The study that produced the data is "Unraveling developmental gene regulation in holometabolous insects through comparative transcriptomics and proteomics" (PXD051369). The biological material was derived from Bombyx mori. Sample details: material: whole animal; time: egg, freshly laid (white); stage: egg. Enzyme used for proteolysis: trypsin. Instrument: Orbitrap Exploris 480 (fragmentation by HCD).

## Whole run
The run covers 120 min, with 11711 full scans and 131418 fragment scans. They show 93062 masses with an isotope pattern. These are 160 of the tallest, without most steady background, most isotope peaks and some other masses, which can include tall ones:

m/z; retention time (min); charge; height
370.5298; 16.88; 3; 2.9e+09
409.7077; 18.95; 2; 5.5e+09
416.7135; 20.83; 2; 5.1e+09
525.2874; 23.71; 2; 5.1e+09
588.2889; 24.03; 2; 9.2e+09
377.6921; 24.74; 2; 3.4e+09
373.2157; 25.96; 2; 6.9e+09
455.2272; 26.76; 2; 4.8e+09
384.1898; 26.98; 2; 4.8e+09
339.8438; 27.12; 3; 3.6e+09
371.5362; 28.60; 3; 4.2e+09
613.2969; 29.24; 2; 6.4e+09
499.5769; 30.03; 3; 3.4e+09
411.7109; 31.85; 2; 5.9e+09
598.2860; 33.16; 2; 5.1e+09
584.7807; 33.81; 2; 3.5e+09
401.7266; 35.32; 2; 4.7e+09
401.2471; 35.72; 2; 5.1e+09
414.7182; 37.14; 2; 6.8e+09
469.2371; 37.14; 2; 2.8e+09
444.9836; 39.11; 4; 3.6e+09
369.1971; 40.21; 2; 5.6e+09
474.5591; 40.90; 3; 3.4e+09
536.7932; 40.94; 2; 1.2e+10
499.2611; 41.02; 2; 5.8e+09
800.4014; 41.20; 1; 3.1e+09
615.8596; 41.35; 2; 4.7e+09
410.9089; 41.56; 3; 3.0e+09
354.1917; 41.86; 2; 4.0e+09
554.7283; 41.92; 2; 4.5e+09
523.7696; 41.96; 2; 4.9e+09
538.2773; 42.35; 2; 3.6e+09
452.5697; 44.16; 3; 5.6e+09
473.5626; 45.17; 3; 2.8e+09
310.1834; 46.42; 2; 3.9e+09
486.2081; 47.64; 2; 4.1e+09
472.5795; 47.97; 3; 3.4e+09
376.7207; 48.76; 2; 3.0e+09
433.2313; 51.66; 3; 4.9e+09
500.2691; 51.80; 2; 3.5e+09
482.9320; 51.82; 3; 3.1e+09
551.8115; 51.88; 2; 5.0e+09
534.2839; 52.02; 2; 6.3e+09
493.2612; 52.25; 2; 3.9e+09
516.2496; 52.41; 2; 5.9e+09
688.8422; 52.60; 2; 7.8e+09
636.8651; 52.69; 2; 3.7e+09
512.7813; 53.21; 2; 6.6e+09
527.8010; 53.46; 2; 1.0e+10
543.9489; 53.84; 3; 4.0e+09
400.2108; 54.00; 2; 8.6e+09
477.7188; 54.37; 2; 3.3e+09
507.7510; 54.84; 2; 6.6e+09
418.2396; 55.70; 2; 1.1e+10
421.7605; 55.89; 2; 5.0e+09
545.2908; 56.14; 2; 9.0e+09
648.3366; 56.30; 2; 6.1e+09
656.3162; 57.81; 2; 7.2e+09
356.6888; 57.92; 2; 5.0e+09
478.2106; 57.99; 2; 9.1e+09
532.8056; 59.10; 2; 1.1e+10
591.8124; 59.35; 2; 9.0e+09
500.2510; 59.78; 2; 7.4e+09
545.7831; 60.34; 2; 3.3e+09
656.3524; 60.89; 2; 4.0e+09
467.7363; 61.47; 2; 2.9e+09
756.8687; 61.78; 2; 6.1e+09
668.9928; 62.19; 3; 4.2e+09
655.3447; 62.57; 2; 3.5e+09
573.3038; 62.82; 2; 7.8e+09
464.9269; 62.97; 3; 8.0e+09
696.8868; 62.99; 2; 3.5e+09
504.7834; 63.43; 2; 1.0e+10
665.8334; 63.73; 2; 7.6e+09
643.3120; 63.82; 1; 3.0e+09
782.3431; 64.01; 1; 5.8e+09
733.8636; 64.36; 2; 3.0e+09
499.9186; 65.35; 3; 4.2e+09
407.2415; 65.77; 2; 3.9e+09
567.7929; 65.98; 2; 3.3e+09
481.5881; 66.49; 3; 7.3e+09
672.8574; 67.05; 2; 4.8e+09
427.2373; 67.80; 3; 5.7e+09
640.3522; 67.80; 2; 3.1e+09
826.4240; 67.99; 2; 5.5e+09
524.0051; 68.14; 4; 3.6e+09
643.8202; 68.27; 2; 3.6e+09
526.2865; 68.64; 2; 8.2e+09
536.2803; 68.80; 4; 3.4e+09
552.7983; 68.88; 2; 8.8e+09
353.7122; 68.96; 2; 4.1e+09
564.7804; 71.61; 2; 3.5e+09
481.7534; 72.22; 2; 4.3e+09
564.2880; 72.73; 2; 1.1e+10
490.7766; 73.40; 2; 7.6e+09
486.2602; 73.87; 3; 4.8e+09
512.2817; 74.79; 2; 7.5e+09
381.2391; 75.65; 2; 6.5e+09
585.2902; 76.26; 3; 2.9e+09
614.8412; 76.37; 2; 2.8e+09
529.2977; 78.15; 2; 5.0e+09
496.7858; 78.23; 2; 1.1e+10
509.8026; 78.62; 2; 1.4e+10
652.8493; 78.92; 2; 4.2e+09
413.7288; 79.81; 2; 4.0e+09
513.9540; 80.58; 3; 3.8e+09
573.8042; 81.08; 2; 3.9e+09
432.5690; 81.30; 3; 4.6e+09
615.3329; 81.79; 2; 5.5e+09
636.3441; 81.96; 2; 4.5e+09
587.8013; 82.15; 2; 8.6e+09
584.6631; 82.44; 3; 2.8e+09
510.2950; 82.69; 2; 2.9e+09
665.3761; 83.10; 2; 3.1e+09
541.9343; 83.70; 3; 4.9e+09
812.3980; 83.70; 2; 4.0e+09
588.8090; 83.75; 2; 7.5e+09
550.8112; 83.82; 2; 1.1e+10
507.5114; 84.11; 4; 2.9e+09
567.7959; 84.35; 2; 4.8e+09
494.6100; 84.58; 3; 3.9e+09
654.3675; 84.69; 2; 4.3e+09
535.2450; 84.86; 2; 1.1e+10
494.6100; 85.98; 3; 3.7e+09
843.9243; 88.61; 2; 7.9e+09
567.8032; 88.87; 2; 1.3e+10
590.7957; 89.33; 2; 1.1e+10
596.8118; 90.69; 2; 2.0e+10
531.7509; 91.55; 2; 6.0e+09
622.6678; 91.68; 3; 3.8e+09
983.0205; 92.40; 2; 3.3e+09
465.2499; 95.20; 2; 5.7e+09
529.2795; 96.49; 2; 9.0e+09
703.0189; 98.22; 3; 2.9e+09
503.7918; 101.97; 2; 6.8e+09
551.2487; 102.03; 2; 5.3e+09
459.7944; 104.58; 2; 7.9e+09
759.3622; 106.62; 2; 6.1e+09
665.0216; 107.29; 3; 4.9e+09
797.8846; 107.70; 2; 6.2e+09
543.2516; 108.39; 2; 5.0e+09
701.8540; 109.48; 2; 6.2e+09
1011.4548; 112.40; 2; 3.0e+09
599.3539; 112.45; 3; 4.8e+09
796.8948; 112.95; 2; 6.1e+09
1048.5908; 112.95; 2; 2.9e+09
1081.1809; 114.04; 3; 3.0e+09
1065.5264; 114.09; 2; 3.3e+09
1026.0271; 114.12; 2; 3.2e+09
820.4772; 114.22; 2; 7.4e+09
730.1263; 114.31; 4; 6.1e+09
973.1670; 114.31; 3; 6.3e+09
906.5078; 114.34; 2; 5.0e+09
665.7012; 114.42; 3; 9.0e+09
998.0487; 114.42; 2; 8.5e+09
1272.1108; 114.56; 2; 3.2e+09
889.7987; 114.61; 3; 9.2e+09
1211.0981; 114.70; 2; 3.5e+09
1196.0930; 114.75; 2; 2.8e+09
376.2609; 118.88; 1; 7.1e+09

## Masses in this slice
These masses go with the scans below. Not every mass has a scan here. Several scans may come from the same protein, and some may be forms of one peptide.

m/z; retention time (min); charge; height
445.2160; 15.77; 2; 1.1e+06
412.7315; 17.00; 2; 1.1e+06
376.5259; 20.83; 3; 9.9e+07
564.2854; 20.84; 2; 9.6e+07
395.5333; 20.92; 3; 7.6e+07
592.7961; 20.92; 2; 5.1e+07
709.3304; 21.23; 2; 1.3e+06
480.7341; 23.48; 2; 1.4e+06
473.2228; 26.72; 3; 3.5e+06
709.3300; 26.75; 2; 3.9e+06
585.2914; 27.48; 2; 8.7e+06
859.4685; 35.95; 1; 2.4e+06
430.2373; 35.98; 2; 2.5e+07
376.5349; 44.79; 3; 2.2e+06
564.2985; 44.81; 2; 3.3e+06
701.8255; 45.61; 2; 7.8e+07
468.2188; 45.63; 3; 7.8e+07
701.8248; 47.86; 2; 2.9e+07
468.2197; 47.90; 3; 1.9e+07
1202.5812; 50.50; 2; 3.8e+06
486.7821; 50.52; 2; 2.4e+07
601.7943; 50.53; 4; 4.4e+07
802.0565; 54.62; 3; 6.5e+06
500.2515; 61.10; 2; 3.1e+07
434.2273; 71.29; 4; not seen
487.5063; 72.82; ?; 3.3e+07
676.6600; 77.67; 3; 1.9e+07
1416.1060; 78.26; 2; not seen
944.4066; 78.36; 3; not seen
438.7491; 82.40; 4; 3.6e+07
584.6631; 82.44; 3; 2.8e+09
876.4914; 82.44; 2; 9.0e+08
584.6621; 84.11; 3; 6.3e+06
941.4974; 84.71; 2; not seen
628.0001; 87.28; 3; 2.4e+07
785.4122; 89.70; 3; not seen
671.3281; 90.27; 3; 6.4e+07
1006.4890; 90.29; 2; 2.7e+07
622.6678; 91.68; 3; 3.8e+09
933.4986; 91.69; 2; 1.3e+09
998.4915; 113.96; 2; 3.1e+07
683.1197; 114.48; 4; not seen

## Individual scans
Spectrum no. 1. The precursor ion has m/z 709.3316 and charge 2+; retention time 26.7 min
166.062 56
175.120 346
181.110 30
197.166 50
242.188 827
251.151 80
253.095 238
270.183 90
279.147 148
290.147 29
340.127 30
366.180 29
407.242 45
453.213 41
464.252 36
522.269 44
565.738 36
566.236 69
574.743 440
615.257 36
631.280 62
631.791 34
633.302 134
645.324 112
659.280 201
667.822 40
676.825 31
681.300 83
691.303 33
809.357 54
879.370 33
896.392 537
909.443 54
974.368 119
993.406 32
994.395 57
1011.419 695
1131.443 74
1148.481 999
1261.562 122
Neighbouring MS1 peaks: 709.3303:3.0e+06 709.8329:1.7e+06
Fragment matches: 175.12 [y1]; 242.19 [a2]; 251.15 [internal IH]; 253.10 [internal HD]; 270.18 [b2]; 290.15 [y2]; 340.13 [internal HDS]; 366.18 [internal IHD]; 407.24 [b3]; 453.21 [y3]; 522.27 [b4]; 565.74 [y9-H2O^2+]; 574.74 [y9^2+]; 631.28 [y10^2+]; 681.30 [y5]; 809.36 [y6]; 879.37 [y7-NH3]; 896.39 [y7]; 993.41 [y8-H2O]; 994.40 [y8-NH3]; 1011.42 [y8]; 1131.44 [y9-NH3]; 1148.48 [y9]; 1261.56 [y10]
Assignment: (carb)-IIHDSQNNYDR
Match probability: 85%
From: a variant or close relative of Vitellogenin (VG, Q27309)

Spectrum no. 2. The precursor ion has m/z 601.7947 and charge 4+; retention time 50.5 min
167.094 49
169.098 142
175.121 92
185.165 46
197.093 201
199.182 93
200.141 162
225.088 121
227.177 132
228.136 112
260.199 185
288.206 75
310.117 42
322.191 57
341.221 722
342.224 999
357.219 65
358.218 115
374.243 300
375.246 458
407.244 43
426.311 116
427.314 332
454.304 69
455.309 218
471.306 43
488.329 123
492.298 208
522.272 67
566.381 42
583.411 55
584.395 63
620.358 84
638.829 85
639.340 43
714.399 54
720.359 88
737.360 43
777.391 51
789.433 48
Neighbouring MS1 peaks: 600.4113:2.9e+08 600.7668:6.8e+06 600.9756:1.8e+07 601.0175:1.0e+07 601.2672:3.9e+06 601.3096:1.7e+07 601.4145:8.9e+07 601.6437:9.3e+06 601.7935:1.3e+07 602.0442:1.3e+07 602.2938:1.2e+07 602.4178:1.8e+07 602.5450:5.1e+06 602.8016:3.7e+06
Fragment matches: 175.12 [y1]; 322.19 [y2]; 407.24 [b3]; 492.30 [y4]; 522.27 [b4]; 620.36 [y5]; 638.83 [y10^2+]; 720.36 [y11^2+]; 737.36 [b6]; 777.39 [y12^2+]
Assignment: (carb)-IIHDSQNNYDREQQQGLFR
Match probability: 35%
From: a variant or close relative of Vitellogenin (VG, Q27309), if the peptide is right

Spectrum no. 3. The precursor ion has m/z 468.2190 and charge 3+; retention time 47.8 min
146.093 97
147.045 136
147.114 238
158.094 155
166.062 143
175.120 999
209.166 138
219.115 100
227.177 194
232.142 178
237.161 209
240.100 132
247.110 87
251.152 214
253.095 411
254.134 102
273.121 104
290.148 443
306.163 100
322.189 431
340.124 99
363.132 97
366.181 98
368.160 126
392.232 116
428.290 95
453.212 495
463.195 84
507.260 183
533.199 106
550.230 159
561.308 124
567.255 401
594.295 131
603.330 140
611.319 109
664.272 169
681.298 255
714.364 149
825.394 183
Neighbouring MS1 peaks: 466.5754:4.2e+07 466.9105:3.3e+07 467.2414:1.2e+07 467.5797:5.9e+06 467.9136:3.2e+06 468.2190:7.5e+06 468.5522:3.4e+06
Relative to scan 1, this peptide measures about 15.01 Da lighter. The peaks in common include that scan's y1, y2, y3 and y5. Shifted by that mass: scan 1's b3 to 392.23, b4 to 507.26.
Fragment matches: 158.09 [y1-NH3]; 175.12 [y1]; 227.18 [a2]; 237.16 [b2-H2O]; 251.15 [internal IH]; 253.10 [internal HD]; 254.13 [b4^2+]; 273.12 [y2-NH3]; 290.15 [y2]; 366.18 [internal IHD]; 392.23 [b3]; 453.21 [y3]; 507.26 [b4]; 550.23 [y4-NH3]; 567.26 [y4]; 594.30 [b5]; 664.27 [y5-NH3]; 681.30 [y5]
Assignment: (fo)-IIHDSQNNYDR
Match probability: 90%
From: a variant or close relative of Vitellogenin (VG, Q27309)

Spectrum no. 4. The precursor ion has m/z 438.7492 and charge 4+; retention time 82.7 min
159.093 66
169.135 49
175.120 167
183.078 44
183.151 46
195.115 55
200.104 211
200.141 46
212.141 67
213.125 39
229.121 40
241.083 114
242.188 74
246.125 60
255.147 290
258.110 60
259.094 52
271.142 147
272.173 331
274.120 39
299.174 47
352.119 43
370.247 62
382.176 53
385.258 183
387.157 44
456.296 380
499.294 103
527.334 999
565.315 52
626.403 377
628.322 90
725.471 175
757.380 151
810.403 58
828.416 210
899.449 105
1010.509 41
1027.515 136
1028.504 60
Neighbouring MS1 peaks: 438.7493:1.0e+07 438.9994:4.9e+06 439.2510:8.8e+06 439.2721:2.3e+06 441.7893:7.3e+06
Fragment matches: 175.12 [y1]; 200.10 [internal AQ]; 241.08 [internal EE-H2O]; 242.19 [b2]; 255.15 [y2-NH3]; 258.11 [internal QE]; 259.09 [internal EE]; 271.14 [internal AAQ]; 272.17 [y2]; 299.17 [internal AQV]; 370.25 [b3]; 385.26 [y3]; 387.16 [internal QEE]; 456.30 [y4]; 499.29 [b4]; 527.33 [y5]; 626.40 [y6]; 725.47 [y7]; 757.38 [b6]; 810.40 [b7-H2O]; 828.42 [b7]; 899.45 [b8]; 1027.52 [b9]
Assignment: KIQEEEAAQVVAALPR
Match probability: 99%
From: a variant or close relative of Vitellogenin (VG, Q27309)

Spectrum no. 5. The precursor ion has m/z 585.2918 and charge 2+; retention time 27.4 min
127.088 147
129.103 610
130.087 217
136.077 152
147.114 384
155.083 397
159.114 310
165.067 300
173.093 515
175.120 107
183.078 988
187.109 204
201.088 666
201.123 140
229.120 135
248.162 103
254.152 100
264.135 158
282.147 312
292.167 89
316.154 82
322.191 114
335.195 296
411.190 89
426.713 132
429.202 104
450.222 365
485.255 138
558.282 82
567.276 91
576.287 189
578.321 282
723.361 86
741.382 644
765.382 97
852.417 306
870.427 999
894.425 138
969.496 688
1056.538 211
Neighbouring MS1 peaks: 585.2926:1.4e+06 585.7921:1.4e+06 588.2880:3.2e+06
Fragment matches: 129.10 [y1-H2O]; 130.09 [y1-NH3]; 136.08 [immonium Y]; 147.11 [y1]; 159.11 [internal SV-CO]; 173.09 [a2]; 183.08 [b2-H2O]; 187.11 [internal SV]; 201.09 [b2]; 201.12 [internal VE-CO]; 229.12 [internal VE]; 248.16 [y2]; 282.15 [b3-H2O]; 292.17 [internal YK]; 316.15 [internal SVE]; 335.20 [y3]; 411.19 [b4-H2O]; 426.71 [y7-H2O^2+]; 429.20 [b4]; 450.22 [y4]; 485.26 [y8^2+]; 576.29 [p-H2O^2+]; 578.32 [y5]; 741.38 [y6]; 852.42 [y7-H2O]; 870.43 [y7]; 969.50 [y8]; 1056.54 [y9]
Assignment: (ac)-ASVEYKDSTK
Match probability: 85%
From: a variant or close relative of Vitellogenin (VG, Q27309)

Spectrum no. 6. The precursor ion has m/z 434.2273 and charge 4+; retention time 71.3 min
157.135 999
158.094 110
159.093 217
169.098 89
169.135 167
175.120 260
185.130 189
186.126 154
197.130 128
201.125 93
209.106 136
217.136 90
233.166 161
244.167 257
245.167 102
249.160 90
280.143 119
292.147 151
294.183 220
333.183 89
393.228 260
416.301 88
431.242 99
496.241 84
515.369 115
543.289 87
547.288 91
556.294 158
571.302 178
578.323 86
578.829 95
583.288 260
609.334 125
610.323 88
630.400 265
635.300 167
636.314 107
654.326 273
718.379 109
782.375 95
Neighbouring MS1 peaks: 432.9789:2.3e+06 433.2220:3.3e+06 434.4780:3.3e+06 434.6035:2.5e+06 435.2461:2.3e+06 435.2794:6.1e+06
Fragment matches: 157.14 [a2]; 185.13 [b2]; 294.18 [y2]; 431.24 [y3]; 571.30 [y5-CH4SO]; 610.32 [y10^2+]; 635.30 [y5]; 782.38 [y6]
Assignment: ALQSDLRAPFGM(ox)HFK
Match probability: 90%
From: a variant or close relative of Vitellogenin (VG, Q27309)

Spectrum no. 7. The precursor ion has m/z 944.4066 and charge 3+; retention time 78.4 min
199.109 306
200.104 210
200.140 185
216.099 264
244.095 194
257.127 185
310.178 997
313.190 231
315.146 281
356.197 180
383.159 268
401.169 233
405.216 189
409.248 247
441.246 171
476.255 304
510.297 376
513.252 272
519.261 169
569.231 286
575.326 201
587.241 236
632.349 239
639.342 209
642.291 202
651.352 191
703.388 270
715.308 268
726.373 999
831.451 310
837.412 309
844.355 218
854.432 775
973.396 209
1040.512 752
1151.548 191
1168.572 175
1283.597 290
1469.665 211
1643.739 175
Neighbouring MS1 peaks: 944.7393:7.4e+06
Fragment matches: 199.11 [internal PT]; 216.10 [internal SQ]; 244.10 [internal DQ]; 310.18 [y2]; 315.15 [internal WQ]; 383.16 [b4-H2O]; 401.17 [b4]; 409.25 [y3]; 510.30 [y4]; 513.25 [internal PTWQ]; 639.34 [y5]; 642.29 [internal PTWQE]; 715.31 [b6]; 726.37 [y6]; 837.41 [y7-NH3]; 844.36 [b7]; 854.43 [y7]; 973.40 [b8]; 1040.51 [y8]; 1151.55 [y9-NH3]; 1168.57 [y9]; 1283.60 [y10]; 1469.67 [y12]; 1643.74 [y14]
Assignment: SDPTWQEESQSSGEDQWQSETVYK
Match probability: 99%
From: a variant or close relative of Vitellogenin (VG, Q27309)

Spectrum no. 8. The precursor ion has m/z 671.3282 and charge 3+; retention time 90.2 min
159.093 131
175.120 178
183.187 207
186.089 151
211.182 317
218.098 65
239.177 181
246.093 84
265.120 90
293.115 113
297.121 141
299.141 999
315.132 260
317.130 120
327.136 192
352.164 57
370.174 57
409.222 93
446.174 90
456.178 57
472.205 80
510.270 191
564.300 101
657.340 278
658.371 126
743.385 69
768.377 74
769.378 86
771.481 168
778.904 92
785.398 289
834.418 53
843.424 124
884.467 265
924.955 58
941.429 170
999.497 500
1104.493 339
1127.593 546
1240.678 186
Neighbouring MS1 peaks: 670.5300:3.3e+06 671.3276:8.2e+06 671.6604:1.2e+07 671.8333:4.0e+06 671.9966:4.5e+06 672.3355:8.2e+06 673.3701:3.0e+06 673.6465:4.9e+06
Fragment matches: 175.12 [y1]; 186.09 [internal AN]; 218.10 [internal NM-CO]; 246.09 [internal NM]; 265.12 [internal TY]; 293.12 [internal YE]; 297.12 [internal EAN-H2O]; 299.14 [a2]; 315.13 [internal EAN]; 317.13 [internal ANM]; 327.14 [b2]; 409.22 [y3]; 446.17 [internal EANM]; 456.18 [b3]; 510.27 [y4]; 564.30 [y9^2+]; 657.34 [y5]; 743.39 [y12^2+]; 768.38 [y6-NH3]; 778.90 [y13^2+]; 785.40 [y6]; 834.42 [y14-H2O^2+]; 843.42 [y14^2+]; 884.47 [y7]; 924.96 [y15^2+]; 999.50 [y8]; 1127.59 [y9]; 1240.68 [y10]
Assignment: YYEANMIKDVQFTYAR
Match probability: 99%
From: a variant or close relative of Vitellogenin (VG, Q27309)

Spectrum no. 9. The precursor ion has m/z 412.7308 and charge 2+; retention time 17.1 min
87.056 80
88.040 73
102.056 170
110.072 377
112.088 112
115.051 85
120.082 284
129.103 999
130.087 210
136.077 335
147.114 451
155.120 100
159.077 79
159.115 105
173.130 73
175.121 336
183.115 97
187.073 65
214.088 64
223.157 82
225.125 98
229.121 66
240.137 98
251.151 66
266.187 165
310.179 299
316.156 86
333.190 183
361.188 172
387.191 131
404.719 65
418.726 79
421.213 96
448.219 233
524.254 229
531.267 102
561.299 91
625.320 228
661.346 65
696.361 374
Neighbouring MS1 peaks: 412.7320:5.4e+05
Fragment matches: 102.06 [immonium E]; 129.10 [y1-H2O]; 130.09 [y1-NH3]; 136.08 [immonium Y]; 147.11 [y1]; 183.12 [b2-NH3]; 310.18 [y2]; 421.21 [y3-H2O]; 625.32 [y5]; 696.36 [y6]
Assignment: KASVEYK
Match probability: 98%
From: a variant or close relative of Vitellogenin (VG, Q27309)

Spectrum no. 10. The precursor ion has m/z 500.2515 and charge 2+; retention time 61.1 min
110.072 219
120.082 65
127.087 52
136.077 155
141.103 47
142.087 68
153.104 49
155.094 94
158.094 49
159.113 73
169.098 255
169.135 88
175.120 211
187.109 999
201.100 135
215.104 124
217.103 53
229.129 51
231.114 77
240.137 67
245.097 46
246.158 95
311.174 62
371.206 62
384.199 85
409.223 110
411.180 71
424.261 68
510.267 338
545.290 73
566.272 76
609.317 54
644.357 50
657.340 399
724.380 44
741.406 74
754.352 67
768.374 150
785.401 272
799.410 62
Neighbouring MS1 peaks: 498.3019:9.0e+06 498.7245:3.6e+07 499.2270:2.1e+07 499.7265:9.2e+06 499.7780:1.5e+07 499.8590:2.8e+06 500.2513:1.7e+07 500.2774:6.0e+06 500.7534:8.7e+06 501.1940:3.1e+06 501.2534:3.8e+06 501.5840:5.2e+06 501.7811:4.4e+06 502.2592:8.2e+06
Against scan 8, the neutral mass is about 1012.47 Da lighter. The peaks in common include scan 8's y1, y3, y4, y5 and y6.
Fragment matches: 120.08 [immonium F]; 136.08 [immonium Y]; 158.09 [y1-NH3]; 175.12 [y1]; 187.11 [a2]; 215.10 [b2]; 229.13 [y2-NH3]; 246.16 [y2]; 384.20 [y6-H2O^2+]; 409.22 [y3]; 510.27 [y4]; 657.34 [y5]; 754.35 [b6]; 768.37 [y6-NH3]; 785.40 [y6]
Assignment: DVQFTYAR
Match probability: 99%
From: a variant or close relative of Vitellogenin (VG, Q27309)

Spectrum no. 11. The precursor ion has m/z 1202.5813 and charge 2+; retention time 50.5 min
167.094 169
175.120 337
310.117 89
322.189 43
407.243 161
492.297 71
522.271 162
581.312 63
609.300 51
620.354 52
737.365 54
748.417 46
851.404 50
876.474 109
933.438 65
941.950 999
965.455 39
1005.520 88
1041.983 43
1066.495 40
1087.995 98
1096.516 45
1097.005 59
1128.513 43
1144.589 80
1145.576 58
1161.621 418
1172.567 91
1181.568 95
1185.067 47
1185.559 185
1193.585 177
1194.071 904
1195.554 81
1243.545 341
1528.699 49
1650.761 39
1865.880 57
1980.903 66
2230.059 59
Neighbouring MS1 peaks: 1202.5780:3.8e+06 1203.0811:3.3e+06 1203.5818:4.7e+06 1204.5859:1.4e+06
Compared with scan 1, this peptide measures about 986.50 Da heavier. Recurring here: scan 1's b3, b4 and y1.
Fragment matches: 175.12 [y1]; 322.19 [y2]; 407.24 [b3]; 492.30 [y4]; 522.27 [b4]; 581.31 [y9^2+]; 609.30 [b5]; 620.35 [y5]; 737.37 [b6]; 748.42 [y6]; 851.40 [b7]; 876.47 [y7]; 933.44 [y15-NH3^2+]; 941.95 [y15^2+]; 965.46 [b8]; 1005.52 [y8]; 1041.98 [b17^2+]; 1128.51 [b9]; 1144.59 [y9-NH3]; 1161.62 [y9]; 1193.59 [p-H2O^2+]; 1194.07 [p-NH3^2+]; 1243.55 [b10]; 1528.70 [b12]; 1650.76 [y13-NH3]; 1865.88 [y15-NH3]; 1980.90 [y16-NH3]; 2230.06 [b18]
Assignment: (carb)-IIHDSQNNYDREQQQGLFR
Match probability: 80%
From: a variant or close relative of Vitellogenin (VG, Q27309), if the peptide is right

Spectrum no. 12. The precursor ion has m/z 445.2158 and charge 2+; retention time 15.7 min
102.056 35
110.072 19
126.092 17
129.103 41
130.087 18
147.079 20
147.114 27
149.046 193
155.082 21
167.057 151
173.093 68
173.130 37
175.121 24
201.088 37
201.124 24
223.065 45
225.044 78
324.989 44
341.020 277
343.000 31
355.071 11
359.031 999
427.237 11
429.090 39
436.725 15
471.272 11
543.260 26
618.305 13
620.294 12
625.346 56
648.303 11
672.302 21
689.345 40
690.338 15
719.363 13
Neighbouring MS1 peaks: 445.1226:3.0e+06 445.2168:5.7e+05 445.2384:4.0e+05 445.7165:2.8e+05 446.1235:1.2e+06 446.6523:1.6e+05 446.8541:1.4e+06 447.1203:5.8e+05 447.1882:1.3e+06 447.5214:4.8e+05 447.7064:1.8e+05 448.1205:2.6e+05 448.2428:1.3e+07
Fragment matches: 102.06 [immonium E]; 147.08 [y1]; 173.09 [a2]; 201.09 [b2]; 471.27 [y4]; 618.31 [y5]; 625.35 [y6-CH4SO]; 689.35 [y6]
Assignment: AEAM(ox)RPAQ
Match probability: 90%
From: a variant or close relative of Vitellogenin (VG, Q27309)

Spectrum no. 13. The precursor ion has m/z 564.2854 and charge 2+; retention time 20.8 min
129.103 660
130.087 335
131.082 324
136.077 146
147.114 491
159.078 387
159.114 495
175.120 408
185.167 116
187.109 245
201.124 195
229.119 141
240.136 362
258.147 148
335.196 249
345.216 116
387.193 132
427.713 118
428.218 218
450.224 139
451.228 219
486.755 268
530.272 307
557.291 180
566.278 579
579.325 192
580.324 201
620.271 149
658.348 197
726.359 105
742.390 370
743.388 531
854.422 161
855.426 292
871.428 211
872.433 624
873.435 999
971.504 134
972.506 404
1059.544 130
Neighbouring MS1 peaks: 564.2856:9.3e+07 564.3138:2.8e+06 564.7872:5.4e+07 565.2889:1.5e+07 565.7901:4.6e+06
Compared with scan 5, this peptide measures about 42.01 Da lighter. The peaks in common include scan 5's y1, y3 and y4. Moved by the same mass: that scan's b2 to 159.08, b4 to 387.19.
Fragment matches: 129.10 [y1-H2O]; 130.09 [y1-NH3]; 131.08 [a2]; 136.08 [immonium Y]; 147.11 [y1]; 159.08 [b2]; 240.14 [b3-H2O]; 258.15 [b3]; 335.20 [y3]; 387.19 [b4]; 450.22 [y4]
Assignment: ASVEYKDSTK
Match probability: 99%
From: a variant or close relative of Vitellogenin (VG, Q27309)

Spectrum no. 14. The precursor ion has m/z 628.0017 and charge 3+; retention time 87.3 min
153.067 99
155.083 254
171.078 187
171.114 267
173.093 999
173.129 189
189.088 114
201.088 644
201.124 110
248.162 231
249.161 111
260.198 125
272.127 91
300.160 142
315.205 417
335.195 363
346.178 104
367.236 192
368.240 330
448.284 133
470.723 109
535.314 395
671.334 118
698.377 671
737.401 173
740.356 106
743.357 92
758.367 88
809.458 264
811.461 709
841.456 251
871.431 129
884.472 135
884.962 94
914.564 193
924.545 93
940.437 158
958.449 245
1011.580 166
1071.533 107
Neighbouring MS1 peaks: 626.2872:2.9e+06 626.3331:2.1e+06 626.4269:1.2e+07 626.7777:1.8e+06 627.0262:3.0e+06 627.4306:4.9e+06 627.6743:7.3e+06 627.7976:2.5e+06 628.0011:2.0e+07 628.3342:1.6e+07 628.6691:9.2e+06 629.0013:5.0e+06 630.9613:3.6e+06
Fragment matches: 171.08 [internal ST-H2O]; 173.09 [a2]; 173.13 [internal SI-CO]; 189.09 [internal ST]; 201.09 [b2]; 201.12 [internal SI]; 248.16 [y2]; 272.13 [b3]; 335.20 [y3]; 448.28 [y4]; 470.72 [b9-H2O^2+]; 535.31 [y5]; 698.38 [y6]; 743.36 [b7]; 809.46 [y15-CH4SO^2+]; 811.46 [y7]; 841.46 [y15^2+]; 924.55 [y8]; 940.44 [b9-H2O]; 958.45 [b9]; 1011.58 [y9]; 1071.53 [b10]
Assignment: AEAM(ox)RPAQSILYSLSTK
Match probability: 99%
From: a variant or close relative of Vitellogenin (VG, Q27309)

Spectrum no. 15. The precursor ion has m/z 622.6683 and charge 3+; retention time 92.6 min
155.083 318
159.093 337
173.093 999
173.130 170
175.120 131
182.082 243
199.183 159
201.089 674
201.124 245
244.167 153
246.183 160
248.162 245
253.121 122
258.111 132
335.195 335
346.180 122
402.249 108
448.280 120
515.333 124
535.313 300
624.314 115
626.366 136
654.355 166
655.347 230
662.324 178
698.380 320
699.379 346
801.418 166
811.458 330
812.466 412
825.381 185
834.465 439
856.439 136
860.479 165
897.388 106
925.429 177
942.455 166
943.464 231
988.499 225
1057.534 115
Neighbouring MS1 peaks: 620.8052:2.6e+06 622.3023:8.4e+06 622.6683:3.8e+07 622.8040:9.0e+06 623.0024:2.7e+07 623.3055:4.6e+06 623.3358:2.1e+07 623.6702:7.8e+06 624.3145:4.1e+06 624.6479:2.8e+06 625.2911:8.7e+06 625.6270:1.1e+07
Compared with scan 14, the neutral mass is about 16.00 Da lighter. The peaks in common include that scan's b2, y2, y3, y4, y5, y6 and y7. Shifted by that mass: that scan's b9 to 942.46.
Fragment matches: 173.09 [a2]; 173.13 [internal SI-CO]; 201.09 [b2]; 201.12 [internal SI]; 248.16 [y2]; 335.20 [y3]; 448.28 [y4]; 535.31 [y5]; 698.38 [y6]; 811.46 [y7]; 925.43 [b9-NH3]; 942.46 [b9]
Assignment: AEAMRPAQSILYSLSTK
Match probability: 99%
From: a variant or close relative of Vitellogenin (VG, Q27309)

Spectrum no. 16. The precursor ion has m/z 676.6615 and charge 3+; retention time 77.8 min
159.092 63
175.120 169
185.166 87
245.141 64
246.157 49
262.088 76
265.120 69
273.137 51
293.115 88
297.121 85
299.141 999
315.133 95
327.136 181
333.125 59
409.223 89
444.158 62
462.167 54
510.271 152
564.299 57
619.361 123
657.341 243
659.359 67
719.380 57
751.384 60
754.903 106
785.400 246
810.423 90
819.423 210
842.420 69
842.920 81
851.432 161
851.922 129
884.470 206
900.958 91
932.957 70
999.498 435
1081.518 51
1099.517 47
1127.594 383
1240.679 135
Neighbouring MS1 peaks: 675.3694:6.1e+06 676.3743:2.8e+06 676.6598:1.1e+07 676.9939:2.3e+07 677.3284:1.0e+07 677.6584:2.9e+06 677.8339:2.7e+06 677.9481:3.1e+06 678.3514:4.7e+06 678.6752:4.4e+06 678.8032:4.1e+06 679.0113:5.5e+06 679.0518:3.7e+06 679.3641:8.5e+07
Against scan 8, the neutral mass is about 16.00 Da heavier. Shared peaks include scan 8's y4, y5, y6, y7, y8, y9, y9^2+ and y10. Shifted by that mass, divided by the ion's charge: that scan's y12^2+ to 751.38, y14^2+ to 851.43, y15^2+ to 932.96.
Fragment matches: 175.12 [y1]; 246.16 [y2]; 262.09 [internal NM(ox)]; 265.12 [internal TY]; 293.12 [internal YE]; 297.12 [internal EAN-H2O]; 299.14 [a2]; 315.13 [internal EAN]; 327.14 [b2]; 333.13 [internal ANM(ox)]; 409.22 [y3]; 462.17 [internal EANM(ox)]; 510.27 [y4]; 564.30 [y9^2+]; 657.34 [y5]; 719.38 [y12-CH4SO^2+]; 751.38 [y12^2+]; 785.40 [y6]; 819.42 [y14-CH4SO^2+]; 842.42 [y14-H2O^2+]; 842.92 [y14-H2O^2+ isotope]; 851.43 [y14^2+]; 884.47 [y7]; 900.96 [y15-CH4SO^2+]; 932.96 [y15^2+]; 999.50 [y8]; 1127.59 [y9]; 1240.68 [y10]
Assignment: YYEANM(ox)IKDVQFTYAR
Match probability: 99%
From: a variant or close relative of Vitellogenin (VG, Q27309)

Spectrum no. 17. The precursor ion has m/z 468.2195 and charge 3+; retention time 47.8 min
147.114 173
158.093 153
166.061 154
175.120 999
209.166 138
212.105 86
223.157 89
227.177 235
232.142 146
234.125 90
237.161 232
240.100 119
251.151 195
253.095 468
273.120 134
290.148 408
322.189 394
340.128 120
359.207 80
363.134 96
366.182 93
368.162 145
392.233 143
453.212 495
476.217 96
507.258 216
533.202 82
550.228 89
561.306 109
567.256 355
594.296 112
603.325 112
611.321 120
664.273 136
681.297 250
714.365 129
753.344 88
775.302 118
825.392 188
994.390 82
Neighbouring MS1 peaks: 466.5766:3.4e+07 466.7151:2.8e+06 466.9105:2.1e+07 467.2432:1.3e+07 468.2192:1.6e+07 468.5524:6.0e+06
The same precursor as scan 3 and at about the same time. Recurring here: that scan's b3, b4, b5, y1, y2, y3, y4 and y5.
Fragment matches: 158.09 [y1-NH3]; 175.12 [y1]; 223.16 [internal IH-CO]; 227.18 [a2]; 237.16 [b2-H2O]; 251.15 [internal IH]; 253.10 [internal HD]; 273.12 [y2-NH3]; 290.15 [y2]; 340.13 [internal HDS]; 366.18 [internal IHD]; 392.23 [b3]; 453.21 [y3]; 507.26 [b4]; 550.23 [y4-NH3]; 567.26 [y4]; 594.30 [b5]; 664.27 [y5-NH3]; 681.30 [y5]; 994.39 [y8-NH3]
Assignment: (fo)-IIHDSQNNYDR
Match probability: 90%
From: a variant or close relative of Vitellogenin (VG, Q27309)

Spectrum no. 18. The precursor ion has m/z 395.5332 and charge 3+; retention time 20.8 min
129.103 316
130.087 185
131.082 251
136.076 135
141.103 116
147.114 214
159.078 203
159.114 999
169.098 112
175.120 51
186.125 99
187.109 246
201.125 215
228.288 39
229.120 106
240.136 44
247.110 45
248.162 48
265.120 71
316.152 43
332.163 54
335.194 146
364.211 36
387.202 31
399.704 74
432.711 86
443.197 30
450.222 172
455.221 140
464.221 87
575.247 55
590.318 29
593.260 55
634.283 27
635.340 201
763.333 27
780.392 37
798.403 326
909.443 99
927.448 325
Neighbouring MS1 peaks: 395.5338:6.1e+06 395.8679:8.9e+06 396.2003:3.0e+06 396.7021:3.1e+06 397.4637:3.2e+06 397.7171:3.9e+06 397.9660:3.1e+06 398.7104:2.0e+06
Compared with scan 13, the neutral mass is about 57.02 Da heavier. Shared peaks include scan 13's b2, y1, y3 and y4.
Fragment matches: 129.10 [y1-H2O]; 130.09 [y1-NH3]; 131.08 [a2]; 136.08 [immonium Y]; 147.11 [y1]; 159.08 [b2]; 159.11 [internal SV-CO]; 169.10 [internal SV-H2O]; 187.11 [internal SV]; 201.13 [internal VE-CO]; 229.12 [internal VE]; 240.14 [b3-H2O]; 248.16 [y2]; 316.15 [internal SVE]; 335.19 [y3]; 399.70 [y6^2+]; 450.22 [y4]; 455.22 [y7-H2O^2+]; 464.22 [y7^2+]; 593.26 [internal EYK(cam)D]; 635.34 [y5]; 780.39 [y6-H2O]; 798.40 [y6]; 909.44 [y7-H2O]; 927.45 [y7]
Assignment: ASVEYK(cam)DSTK
Match probability: 90%
From: a variant or close relative of Vitellogenin (VG, Q27309)

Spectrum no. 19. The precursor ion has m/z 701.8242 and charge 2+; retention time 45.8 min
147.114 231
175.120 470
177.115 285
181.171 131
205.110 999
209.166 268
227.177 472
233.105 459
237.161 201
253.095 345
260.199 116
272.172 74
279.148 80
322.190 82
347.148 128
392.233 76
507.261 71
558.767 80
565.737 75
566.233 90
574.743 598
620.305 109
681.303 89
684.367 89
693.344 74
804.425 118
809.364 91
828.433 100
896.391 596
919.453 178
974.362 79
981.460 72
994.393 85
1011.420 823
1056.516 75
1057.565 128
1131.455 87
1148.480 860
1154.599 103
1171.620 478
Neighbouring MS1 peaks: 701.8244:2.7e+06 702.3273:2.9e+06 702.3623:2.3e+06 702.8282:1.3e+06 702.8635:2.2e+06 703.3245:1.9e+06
The same neutral mass as scan 3, at another charge, but 2 min earlier. Recurring here: scan 3's b3, b4, y1 and y5.
Fragment matches: 175.12 [y1]; 227.18 [a2]; 237.16 [b2-H2O]; 253.10 [internal HD]; 392.23 [b3]; 507.26 [b4]; 565.74 [y9-H2O^2+]; 566.23 [y9-NH3^2+]; 574.74 [y9^2+]; 681.30 [y5]; 809.36 [y6]; 896.39 [y7]; 994.39 [y8-NH3]; 1011.42 [y8]; 1131.46 [y9-NH3]; 1148.48 [y9]
Assignment: (fo)-IIHDSQNNYDR
Match probability: 85%
From: a variant or close relative of Vitellogenin (VG, Q27309)

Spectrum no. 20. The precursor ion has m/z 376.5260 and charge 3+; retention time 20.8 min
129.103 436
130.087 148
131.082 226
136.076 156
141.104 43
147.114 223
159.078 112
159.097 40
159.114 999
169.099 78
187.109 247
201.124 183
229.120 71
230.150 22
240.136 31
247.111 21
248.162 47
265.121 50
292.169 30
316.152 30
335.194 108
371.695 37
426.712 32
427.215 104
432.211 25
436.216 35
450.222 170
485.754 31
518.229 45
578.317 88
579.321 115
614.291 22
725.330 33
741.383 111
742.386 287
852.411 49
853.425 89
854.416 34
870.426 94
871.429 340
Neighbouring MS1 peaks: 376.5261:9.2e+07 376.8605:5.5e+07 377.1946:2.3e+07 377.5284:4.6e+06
The same neutral mass as scan 13, at another charge and at about the same time. Recurring here: scan 13's b2, y1, y3 and y4.
Fragment matches: 129.10 [y1-H2O]; 130.09 [y1-NH3]; 131.08 [a2]; 136.08 [immonium Y]; 147.11 [y1]; 159.08 [b2]; 159.10 [y3-H2O^2+]; 230.15 [a3]; 240.14 [b3-H2O]; 248.16 [y2]; 316.15 [internal SVE]; 335.19 [y3]; 426.71 [y7-H2O^2+]; 432.21 [y4-H2O]; 450.22 [y4]; 578.32 [y5]; 741.38 [y6]; 852.41 [y7-H2O]; 870.43 [y7]
Assignment: ASVEYKDSTK
Match probability: 99%
From: a variant or close relative of Vitellogenin (VG, Q27309)

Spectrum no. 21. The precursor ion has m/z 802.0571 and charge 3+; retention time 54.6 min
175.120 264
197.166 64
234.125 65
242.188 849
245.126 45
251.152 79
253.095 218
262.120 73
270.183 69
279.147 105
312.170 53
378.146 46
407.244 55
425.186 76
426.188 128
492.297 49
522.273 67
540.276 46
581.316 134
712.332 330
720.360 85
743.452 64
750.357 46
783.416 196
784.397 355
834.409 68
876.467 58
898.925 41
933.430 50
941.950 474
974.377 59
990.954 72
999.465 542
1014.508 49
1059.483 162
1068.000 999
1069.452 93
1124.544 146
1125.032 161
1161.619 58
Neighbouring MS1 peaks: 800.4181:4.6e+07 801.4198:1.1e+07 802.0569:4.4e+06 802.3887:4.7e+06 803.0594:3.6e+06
Compared with scan 1, the neutral mass is about 986.50 Da heavier. Shared peaks include scan 1's b2, b3, b4 and y1. Shifted by that mass, divided by the ion's charge: that scan's y9^2+ to 1068.00 (y17^2+ here), y10^2+ to 1124.54 (y18^2+ here).
Fragment matches: 175.12 [y1]; 242.19 [a2]; 251.15 [internal IH]; 253.10 [internal HD]; 270.18 [b2]; 407.24 [b3]; 492.30 [y4]; 522.27 [b4]; 581.32 [y9^2+]; 712.33 [y17^3+]; 720.36 [y11^2+]; 834.41 [y13^2+]; 876.47 [y7]; 933.43 [y15-NH3^2+]; 941.95 [y15^2+]; 990.95 [y16-NH3^2+]; 999.47 [y16^2+]; 1059.48 [y17-NH3^2+]; 1068.00 [y17^2+]; 1124.54 [y18^2+]; 1161.62 [y9]
Assignment: (carb)-IIHDSQNNYDREQQQGLFR
Match probability: 80%
From: a variant or close relative of Vitellogenin (VG, Q27309), if the peptide is right

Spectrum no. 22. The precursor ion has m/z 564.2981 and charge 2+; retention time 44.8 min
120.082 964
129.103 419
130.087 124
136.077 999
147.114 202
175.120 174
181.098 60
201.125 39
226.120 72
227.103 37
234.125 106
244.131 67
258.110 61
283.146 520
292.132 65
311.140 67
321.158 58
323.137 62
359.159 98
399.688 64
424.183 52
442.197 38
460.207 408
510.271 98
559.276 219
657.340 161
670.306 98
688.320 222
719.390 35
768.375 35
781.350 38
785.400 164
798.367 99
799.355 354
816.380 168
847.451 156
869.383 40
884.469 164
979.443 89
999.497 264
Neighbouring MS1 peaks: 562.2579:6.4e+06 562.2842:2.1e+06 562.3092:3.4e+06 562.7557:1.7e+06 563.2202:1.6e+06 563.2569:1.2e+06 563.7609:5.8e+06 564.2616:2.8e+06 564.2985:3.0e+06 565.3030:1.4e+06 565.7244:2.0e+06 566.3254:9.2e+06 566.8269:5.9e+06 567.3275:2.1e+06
Compared with scan 10, the neutral mass is about 128.09 Da heavier. Recurring here: scan 10's y1, y4, y5 and y6.
Fragment matches: 120.08 [immonium F]; 136.08 [immonium Y]; 175.12 [y1]; 226.12 [b2-H2O]; 227.10 [b2-NH3]; 244.13 [b2]; 510.27 [y4]; 657.34 [y5]; 768.38 [y6-NH3]; 785.40 [y6]; 884.47 [y7]; 999.50 [y8]
Assignment: KDVQFTYAR
Match probability: 99%
From: a variant or close relative of Vitellogenin (VG, Q27309)

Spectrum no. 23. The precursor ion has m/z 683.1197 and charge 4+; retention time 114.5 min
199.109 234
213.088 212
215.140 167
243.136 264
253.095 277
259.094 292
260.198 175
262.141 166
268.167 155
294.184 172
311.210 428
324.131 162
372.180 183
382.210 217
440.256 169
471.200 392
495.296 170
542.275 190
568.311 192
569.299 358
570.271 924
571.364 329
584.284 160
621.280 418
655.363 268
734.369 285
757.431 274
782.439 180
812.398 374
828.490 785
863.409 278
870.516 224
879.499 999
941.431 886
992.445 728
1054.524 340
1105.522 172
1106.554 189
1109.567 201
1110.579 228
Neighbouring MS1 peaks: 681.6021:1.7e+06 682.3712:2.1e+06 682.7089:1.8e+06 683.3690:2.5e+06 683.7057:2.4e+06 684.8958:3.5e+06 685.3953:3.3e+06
Fragment matches: 253.10 [b2]; 324.13 [b3]; 372.18 [internal LEE]; 471.20 [b4]; 542.28 [a5]; 569.30 [internal PTLAAD]; 570.27 [b5]; 812.40 [b7]; 941.43 [b8]; 1054.52 [b9]
Assignment: HDAFVLEEILPTLAADLK(cam)ASVEYK
Match probability: 30%
From: a variant or close relative of Vitellogenin (VG, Q27309), if the peptide is right

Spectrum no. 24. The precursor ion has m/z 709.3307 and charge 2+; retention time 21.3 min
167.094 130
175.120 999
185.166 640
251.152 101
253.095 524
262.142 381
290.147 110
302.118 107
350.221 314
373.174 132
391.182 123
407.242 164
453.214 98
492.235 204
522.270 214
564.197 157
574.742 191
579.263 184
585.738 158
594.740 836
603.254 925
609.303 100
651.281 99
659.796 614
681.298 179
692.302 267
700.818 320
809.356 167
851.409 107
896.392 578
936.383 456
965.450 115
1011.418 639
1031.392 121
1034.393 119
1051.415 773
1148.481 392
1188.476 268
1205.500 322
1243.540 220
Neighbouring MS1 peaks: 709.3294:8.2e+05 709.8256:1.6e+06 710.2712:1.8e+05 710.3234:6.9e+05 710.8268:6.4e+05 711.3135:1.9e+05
Same precursor as scan 1, but 5 min earlier. Shared peaks include scan 1's y2, y3, y5, y6, y7, y8, y9 and y9^2+.
Fragment matches: 175.12 [y1]; 290.15 [y2]; 407.24 [b3]; 453.21 [y3]; 522.27 [b4]; 574.74 [y9^2+]; 609.30 [b5]; 681.30 [y5]; 700.82 [p-NH3^2+]; 809.36 [y6]; 851.41 [b7]; 896.39 [y7]; 965.45 [b8]; 1011.42 [y8]; 1148.48 [y9]; 1243.54 [b10]
Assignment: (carb)-IIHDSQNNYDR
Match probability: 75%
From: a variant or close relative of Vitellogenin (VG, Q27309), if the peptide is right

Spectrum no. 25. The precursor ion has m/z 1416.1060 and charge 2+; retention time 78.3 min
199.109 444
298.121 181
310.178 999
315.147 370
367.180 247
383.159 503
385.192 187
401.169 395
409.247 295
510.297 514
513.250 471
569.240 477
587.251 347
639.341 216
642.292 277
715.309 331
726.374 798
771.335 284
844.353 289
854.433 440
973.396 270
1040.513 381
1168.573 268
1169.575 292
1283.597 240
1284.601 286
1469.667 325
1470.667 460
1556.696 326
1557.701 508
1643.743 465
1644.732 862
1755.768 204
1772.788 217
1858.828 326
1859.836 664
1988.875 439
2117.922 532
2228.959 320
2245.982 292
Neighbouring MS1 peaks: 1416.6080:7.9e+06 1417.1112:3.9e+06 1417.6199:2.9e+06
The same neutral mass as scan 7, in a different charge state and at about the same time. The peaks in common include that scan's y5, y6, y7, y8, y9, y10, y12 and y14.
Fragment matches: 199.11 [internal PT]; 310.18 [y2]; 315.15 [internal WQ]; 367.18 [internal PTW-H2O]; 383.16 [b4-H2O]; 385.19 [internal PTW]; 401.17 [b4]; 409.25 [y3]; 510.30 [y4]; 513.25 [internal PTWQ]; 569.24 [b5-H2O]; 587.25 [b5]; 639.34 [y5]; 642.29 [internal PTWQE]; 715.31 [b6]; 726.37 [y6]; 771.34 [internal PTWQEE]; 844.35 [b7]; 854.43 [y7]; 973.40 [b8]; 1040.51 [y8]; 1168.57 [y9]; 1169.58 [y9 isotope]; 1283.60 [y10]; 1284.60 [y10 isotope]; 1469.67 [y12]; 1470.67 [y12 isotope]; 1556.70 [y13]; 1557.70 [y13 isotope]; 1643.74 [y14]; 1644.73 [y14 isotope]; 1858.83 [y16]; 1859.84 [y16 isotope]
Assignment: SDPTWQEESQSSGEDQWQSETVYK
Match probability: 99%
From: a variant or close relative of Vitellogenin (VG, Q27309)

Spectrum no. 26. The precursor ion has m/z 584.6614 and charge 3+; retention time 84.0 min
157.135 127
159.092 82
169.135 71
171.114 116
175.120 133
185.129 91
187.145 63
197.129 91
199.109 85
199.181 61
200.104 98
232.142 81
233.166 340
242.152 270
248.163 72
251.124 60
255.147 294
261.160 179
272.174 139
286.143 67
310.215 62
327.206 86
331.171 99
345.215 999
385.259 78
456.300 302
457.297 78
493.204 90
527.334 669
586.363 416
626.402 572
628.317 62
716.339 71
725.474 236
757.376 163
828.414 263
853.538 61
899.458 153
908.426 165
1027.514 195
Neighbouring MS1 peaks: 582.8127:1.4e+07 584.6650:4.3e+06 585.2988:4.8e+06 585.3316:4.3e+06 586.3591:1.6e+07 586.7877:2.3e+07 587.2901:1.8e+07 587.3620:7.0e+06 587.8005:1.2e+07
Same neutral mass as scan 4, at another charge. Recurring here: scan 4's b9, y1, y2, y3, y4, y5, y6 and y7.
Fragment matches: 157.14 [internal AL-CO]; 171.11 [internal VA]; 175.12 [y1]; 185.13 [internal AL]; 200.10 [internal AQ]; 242.15 [internal IQ]; 255.15 [y2-NH3]; 272.17 [y2]; 327.21 [internal QVV]; 385.26 [y3]; 456.30 [y4]; 527.33 [y5]; 626.40 [y6]; 725.47 [y7]; 757.38 [b6]; 828.41 [b7]; 853.54 [y8]; 899.46 [b8]; 1027.51 [b9]
Assignment: KIQEEEAAQVVAALPR
Match probability: 99%
From: a variant or close relative of Vitellogenin (VG, Q27309)

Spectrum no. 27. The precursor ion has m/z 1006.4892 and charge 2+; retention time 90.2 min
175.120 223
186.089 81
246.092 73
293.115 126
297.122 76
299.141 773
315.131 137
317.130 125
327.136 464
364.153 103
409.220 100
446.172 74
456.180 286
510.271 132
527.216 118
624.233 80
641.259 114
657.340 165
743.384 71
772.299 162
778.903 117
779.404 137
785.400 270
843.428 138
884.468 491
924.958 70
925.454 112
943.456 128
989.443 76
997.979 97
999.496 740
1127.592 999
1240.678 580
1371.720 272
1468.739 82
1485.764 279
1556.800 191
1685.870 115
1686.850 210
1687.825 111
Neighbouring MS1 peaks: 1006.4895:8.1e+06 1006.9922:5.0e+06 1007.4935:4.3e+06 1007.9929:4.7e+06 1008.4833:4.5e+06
The same neutral mass as scan 8, at another charge and at about the same time. Recurring here: scan 8's y7, y8, y9, y10, y12^2+, y13^2+, y14^2+ and y15^2+.
Fragment matches: 175.12 [y1]; 186.09 [internal AN]; 246.09 [internal NM]; 293.12 [internal YE]; 297.12 [internal EAN-H2O]; 299.14 [a2]; 315.13 [internal EAN]; 317.13 [internal ANM]; 327.14 [b2]; 364.15 [internal YEA]; 409.22 [y3]; 446.17 [internal EANM]; 456.18 [b3]; 510.27 [y4]; 527.22 [b4]; 624.23 [b5-NH3]; 641.26 [b5]; 657.34 [y5]; 743.38 [y12^2+]; 772.30 [b6]; 778.90 [y13^2+]; 779.40 [y13^2+ isotope]; 785.40 [y6]; 843.43 [y14^2+]; 884.47 [y7]; 924.96 [y15^2+]; 925.45 [y15^2+ isotope]; 997.98 [p-NH3^2+]; 999.50 [y8]; 1127.59 [y9]; 1240.68 [y10]; 1371.72 [y11]; 1468.74 [y12-NH3]; 1485.76 [y12]; 1556.80 [y13]
Assignment: YYEANMIKDVQFTYAR
Match probability: 99%
From: a variant or close relative of Vitellogenin (VG, Q27309)

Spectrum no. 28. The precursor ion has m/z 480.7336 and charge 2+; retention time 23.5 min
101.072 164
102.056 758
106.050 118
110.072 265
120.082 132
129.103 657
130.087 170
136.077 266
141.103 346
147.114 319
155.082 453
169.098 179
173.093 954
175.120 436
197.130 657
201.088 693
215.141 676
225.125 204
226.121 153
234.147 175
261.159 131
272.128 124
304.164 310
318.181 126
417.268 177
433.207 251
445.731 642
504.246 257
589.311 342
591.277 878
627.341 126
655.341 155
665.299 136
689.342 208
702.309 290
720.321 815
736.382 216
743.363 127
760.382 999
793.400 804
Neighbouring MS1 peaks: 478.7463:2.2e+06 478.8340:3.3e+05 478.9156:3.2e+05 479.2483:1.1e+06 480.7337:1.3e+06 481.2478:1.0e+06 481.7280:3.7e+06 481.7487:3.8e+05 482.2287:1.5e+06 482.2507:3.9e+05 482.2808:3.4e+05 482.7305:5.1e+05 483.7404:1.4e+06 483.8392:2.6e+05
Fragment matches: 101.07 [immonium Q]; 102.06 [immonium E]; 106.05 [y1]; 173.09 [a2]; 201.09 [b2]; 272.13 [b3]; 689.34 [y6]; 743.36 [y7-NH3]; 760.38 [y7]
Assignment: AEAMRPAQS
Match probability: 25%
From: a variant or close relative of Vitellogenin (VG, Q27309), if the peptide is right

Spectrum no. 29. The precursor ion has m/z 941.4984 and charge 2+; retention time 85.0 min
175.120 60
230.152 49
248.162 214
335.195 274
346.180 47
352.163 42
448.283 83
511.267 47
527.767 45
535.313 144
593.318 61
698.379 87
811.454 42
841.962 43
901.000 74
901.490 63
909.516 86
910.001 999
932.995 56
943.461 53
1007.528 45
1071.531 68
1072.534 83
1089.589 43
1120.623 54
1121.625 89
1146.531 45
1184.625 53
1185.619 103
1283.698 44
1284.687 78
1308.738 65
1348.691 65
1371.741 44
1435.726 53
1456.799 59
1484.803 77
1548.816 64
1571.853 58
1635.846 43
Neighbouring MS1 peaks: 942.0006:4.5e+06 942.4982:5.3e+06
The same neutral mass as scan 14, at another charge, but 2 min earlier. Recurring here: scan 14's b10, y2, y3, y4, y5, y6 and y7.
Fragment matches: 230.15 [y2-H2O]; 248.16 [y2]; 335.20 [y3]; 448.28 [y4]; 511.27 [b5-CH4SO]; 535.31 [y5]; 698.38 [y6]; 811.45 [y7]; 933.00 [p-NH3^2+]; 1007.53 [b10-CH4SO]; 1071.53 [b10]; 1072.53 [b10 isotope]; 1120.62 [b11-CH4SO]; 1121.63 [y10-H2O]; 1184.63 [b11]
Assignment: AEAM(ox)RPAQSILYSLSTK
Match probability: 90%
From: a variant or close relative of Vitellogenin (VG, Q27309)

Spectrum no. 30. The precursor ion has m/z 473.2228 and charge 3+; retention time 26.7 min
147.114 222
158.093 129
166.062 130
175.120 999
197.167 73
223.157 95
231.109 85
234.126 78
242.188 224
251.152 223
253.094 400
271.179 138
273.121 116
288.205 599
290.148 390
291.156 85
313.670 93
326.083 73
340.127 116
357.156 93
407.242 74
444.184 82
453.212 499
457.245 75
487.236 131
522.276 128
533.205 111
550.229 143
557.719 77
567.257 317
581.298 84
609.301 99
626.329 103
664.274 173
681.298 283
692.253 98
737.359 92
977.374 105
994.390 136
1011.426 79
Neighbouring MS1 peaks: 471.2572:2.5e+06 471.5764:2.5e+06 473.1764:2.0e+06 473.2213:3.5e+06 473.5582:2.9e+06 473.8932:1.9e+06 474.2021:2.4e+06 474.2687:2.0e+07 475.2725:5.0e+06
The same neutral mass as scan 1, in a different charge state and at about the same time. Recurring here: scan 1's b3, b4, y1, y2, y3, y5 and y8.
Fragment matches: 158.09 [y1-NH3]; 175.12 [y1]; 223.16 [internal IH-CO]; 242.19 [a2]; 251.15 [internal IH]; 253.09 [internal HD]; 273.12 [y2-NH3]; 290.15 [y2]; 340.13 [internal HDS]; 357.16 [internal QNN]; 407.24 [b3]; 444.18 [internal SQNN]; 453.21 [y3]; 522.28 [b4]; 550.23 [y4-NH3]; 567.26 [y4]; 609.30 [b5]; 664.27 [y5-NH3]; 681.30 [y5]; 737.36 [b6]; 994.39 [y8-NH3]; 1011.43 [y8]
Assignment: (carb)-IIHDSQNNYDR
Match probability: 90%
From: a variant or close relative of Vitellogenin (VG, Q27309)

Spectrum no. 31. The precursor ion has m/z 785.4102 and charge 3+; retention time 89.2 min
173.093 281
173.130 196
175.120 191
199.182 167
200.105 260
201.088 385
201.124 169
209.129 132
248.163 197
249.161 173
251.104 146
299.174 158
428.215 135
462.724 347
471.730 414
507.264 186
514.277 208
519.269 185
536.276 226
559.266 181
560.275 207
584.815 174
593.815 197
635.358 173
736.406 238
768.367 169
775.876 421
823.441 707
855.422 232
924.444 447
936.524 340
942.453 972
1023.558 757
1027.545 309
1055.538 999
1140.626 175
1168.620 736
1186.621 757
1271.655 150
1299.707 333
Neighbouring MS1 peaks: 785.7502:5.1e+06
Relative to scan 15, the neutral mass is about 488.23 Da heavier. Recurring here: scan 15's b2, b9 and y2. Shifted by that mass: scan 15's y4 to 936.52 (y8 here), y5 to 1023.56 (y9 here), y6 to 1186.62 (y10 here), y7 to 1299.71 (y11 here).
Fragment matches: 173.09 [a2]; 173.13 [internal SI-CO]; 200.11 [internal AQ]; 201.09 [b2]; 201.12 [internal SI]; 248.16 [y2]; 251.10 [internal YS]; 428.22 [b8^2+]; 462.72 [b9-H2O^2+]; 471.73 [b9^2+]; 507.26 [y4]; 519.27 [b10-H2O^2+]; 559.27 [b5]; 584.82 [b11^2+]; 593.82 [y10^2+]; 635.36 [y5]; 736.41 [y6]; 823.44 [y7]; 855.42 [b8]; 924.44 [b9-H2O]; 936.52 [y8]; 942.45 [b9]; 1023.56 [y9]; 1027.55 [a10]; 1055.54 [b10]; 1140.63 [a11]; 1168.62 [b11]; 1186.62 [y10]; 1299.71 [y11]
Assignment: AEAMRPAQSILYSLSTKQMTK
Match probability: 90%
From: a variant or close relative of Vitellogenin (VG, Q27309)

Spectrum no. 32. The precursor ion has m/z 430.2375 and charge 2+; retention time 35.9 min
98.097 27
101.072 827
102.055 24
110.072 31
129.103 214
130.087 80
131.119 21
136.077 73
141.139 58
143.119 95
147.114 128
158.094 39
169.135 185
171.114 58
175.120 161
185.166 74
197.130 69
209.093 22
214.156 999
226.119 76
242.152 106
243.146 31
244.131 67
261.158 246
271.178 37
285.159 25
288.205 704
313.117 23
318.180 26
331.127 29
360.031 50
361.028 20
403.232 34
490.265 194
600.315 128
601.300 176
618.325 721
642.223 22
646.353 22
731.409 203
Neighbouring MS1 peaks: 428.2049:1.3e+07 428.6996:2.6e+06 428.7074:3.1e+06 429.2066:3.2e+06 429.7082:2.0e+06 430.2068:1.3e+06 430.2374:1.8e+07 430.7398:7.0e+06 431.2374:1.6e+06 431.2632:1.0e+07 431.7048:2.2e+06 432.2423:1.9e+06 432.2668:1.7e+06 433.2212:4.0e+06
Fragment matches: 101.07 [a1]; 158.09 [y1-NH3]; 175.12 [y1]; 214.16 [a2]; 242.15 [b2]; 271.18 [y2-NH3]; 288.21 [y2]; 313.12 [internal QSD-H2O]; 331.13 [internal QSD]; 403.23 [y3]; 490.27 [y4]; 600.32 [y5-H2O]; 601.30 [y5-NH3]; 618.33 [y5]; 731.41 [y6]
Assignment: (cam)-ALQSDLR
Match probability: 85%
From: a variant or close relative of Vitellogenin (VG, Q27309)

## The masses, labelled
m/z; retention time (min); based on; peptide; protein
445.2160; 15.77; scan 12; AEAM(ox)RPAQ; a variant or close relative of VG
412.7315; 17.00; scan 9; KASVEYK; a variant or close relative of VG
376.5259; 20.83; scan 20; ASVEYKDSTK; a variant or close relative of VG
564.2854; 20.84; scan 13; ASVEYKDSTK; a variant or close relative of VG
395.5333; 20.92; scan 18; ASVEYK(cam)DSTK; a variant or close relative of VG
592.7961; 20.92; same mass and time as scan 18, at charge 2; ASVEYK(cam)DSTK; a variant or close relative of VG
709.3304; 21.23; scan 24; (carb)-IIHDSQNNYDR (uncertain); a variant or close relative of VG, if the peptide is right
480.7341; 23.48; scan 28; AEAMRPAQS (only a guess); a variant or close relative of VG, if the peptide is right
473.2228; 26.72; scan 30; (carb)-IIHDSQNNYDR; a variant or close relative of VG
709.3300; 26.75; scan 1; (carb)-IIHDSQNNYDR; a variant or close relative of VG
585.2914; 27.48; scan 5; (ac)-ASVEYKDSTK; a variant or close relative of VG
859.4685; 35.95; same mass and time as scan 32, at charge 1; (cam)-ALQSDLR; a variant or close relative of VG
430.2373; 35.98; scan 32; (cam)-ALQSDLR; a variant or close relative of VG
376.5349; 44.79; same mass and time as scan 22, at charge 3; KDVQFTYAR; a variant or close relative of VG
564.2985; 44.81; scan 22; KDVQFTYAR; a variant or close relative of VG
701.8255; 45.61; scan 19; (fo)-IIHDSQNNYDR; a variant or close relative of VG
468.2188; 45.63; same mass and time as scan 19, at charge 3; (fo)-IIHDSQNNYDR; a variant or close relative of VG
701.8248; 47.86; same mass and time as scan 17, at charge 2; (fo)-IIHDSQNNYDR; a variant or close relative of VG
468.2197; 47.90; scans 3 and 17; (fo)-IIHDSQNNYDR; a variant or close relative of VG
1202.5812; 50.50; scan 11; (carb)-IIHDSQNNYDREQQQGLFR (uncertain); a variant or close relative of VG, if the peptide is right
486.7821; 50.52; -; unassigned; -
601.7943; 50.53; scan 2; (carb)-IIHDSQNNYDREQQQGLFR (only a guess); a variant or close relative of VG, if the peptide is right
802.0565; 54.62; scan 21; (carb)-IIHDSQNNYDREQQQGLFR (uncertain); a variant or close relative of VG, if the peptide is right
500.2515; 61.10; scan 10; DVQFTYAR; a variant or close relative of VG
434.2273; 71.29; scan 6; ALQSDLRAPFGM(ox)HFK; a variant or close relative of VG
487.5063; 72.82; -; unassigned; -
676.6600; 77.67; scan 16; YYEANM(ox)IKDVQFTYAR; a variant or close relative of VG
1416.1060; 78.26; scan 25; SDPTWQEESQSSGEDQWQSETVYK; a variant or close relative of VG
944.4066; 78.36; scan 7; SDPTWQEESQSSGEDQWQSETVYK; a variant or close relative of VG
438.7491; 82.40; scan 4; KIQEEEAAQVVAALPR; a variant or close relative of VG
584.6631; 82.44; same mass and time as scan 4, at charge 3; KIQEEEAAQVVAALPR; a variant or close relative of VG
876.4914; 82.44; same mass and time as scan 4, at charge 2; KIQEEEAAQVVAALPR; a variant or close relative of VG
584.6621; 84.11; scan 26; KIQEEEAAQVVAALPR; a variant or close relative of VG
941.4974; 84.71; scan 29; AEAM(ox)RPAQSILYSLSTK; a variant or close relative of VG
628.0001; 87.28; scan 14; AEAM(ox)RPAQSILYSLSTK; a variant or close relative of VG
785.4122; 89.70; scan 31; AEAMRPAQSILYSLSTKQMTK; a variant or close relative of VG
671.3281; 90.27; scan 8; YYEANMIKDVQFTYAR; a variant or close relative of VG
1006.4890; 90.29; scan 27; YYEANMIKDVQFTYAR; a variant or close relative of VG
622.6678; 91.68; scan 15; AEAMRPAQSILYSLSTK; a variant or close relative of VG
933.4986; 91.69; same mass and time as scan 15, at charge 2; AEAMRPAQSILYSLSTK; a variant or close relative of VG
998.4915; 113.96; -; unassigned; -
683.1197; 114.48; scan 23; HDAFVLEEILPTLAADLK(cam)ASVEYK (only a guess); a variant or close relative of VG, if the peptide is right

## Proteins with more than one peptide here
- Scans 1, 3, 4, 5, 6, 7, 8, 9, 10, 12, 13, 14, 15, 16, 17, 18, 19, 20, 22, 25, 26, 27, 29, 30, 31 and 32: 13 peptides of Vitellogenin (VG, Q27309) or of its close relatives. Scans 2, 11, 21, 23, 24 and 28 may belong here too.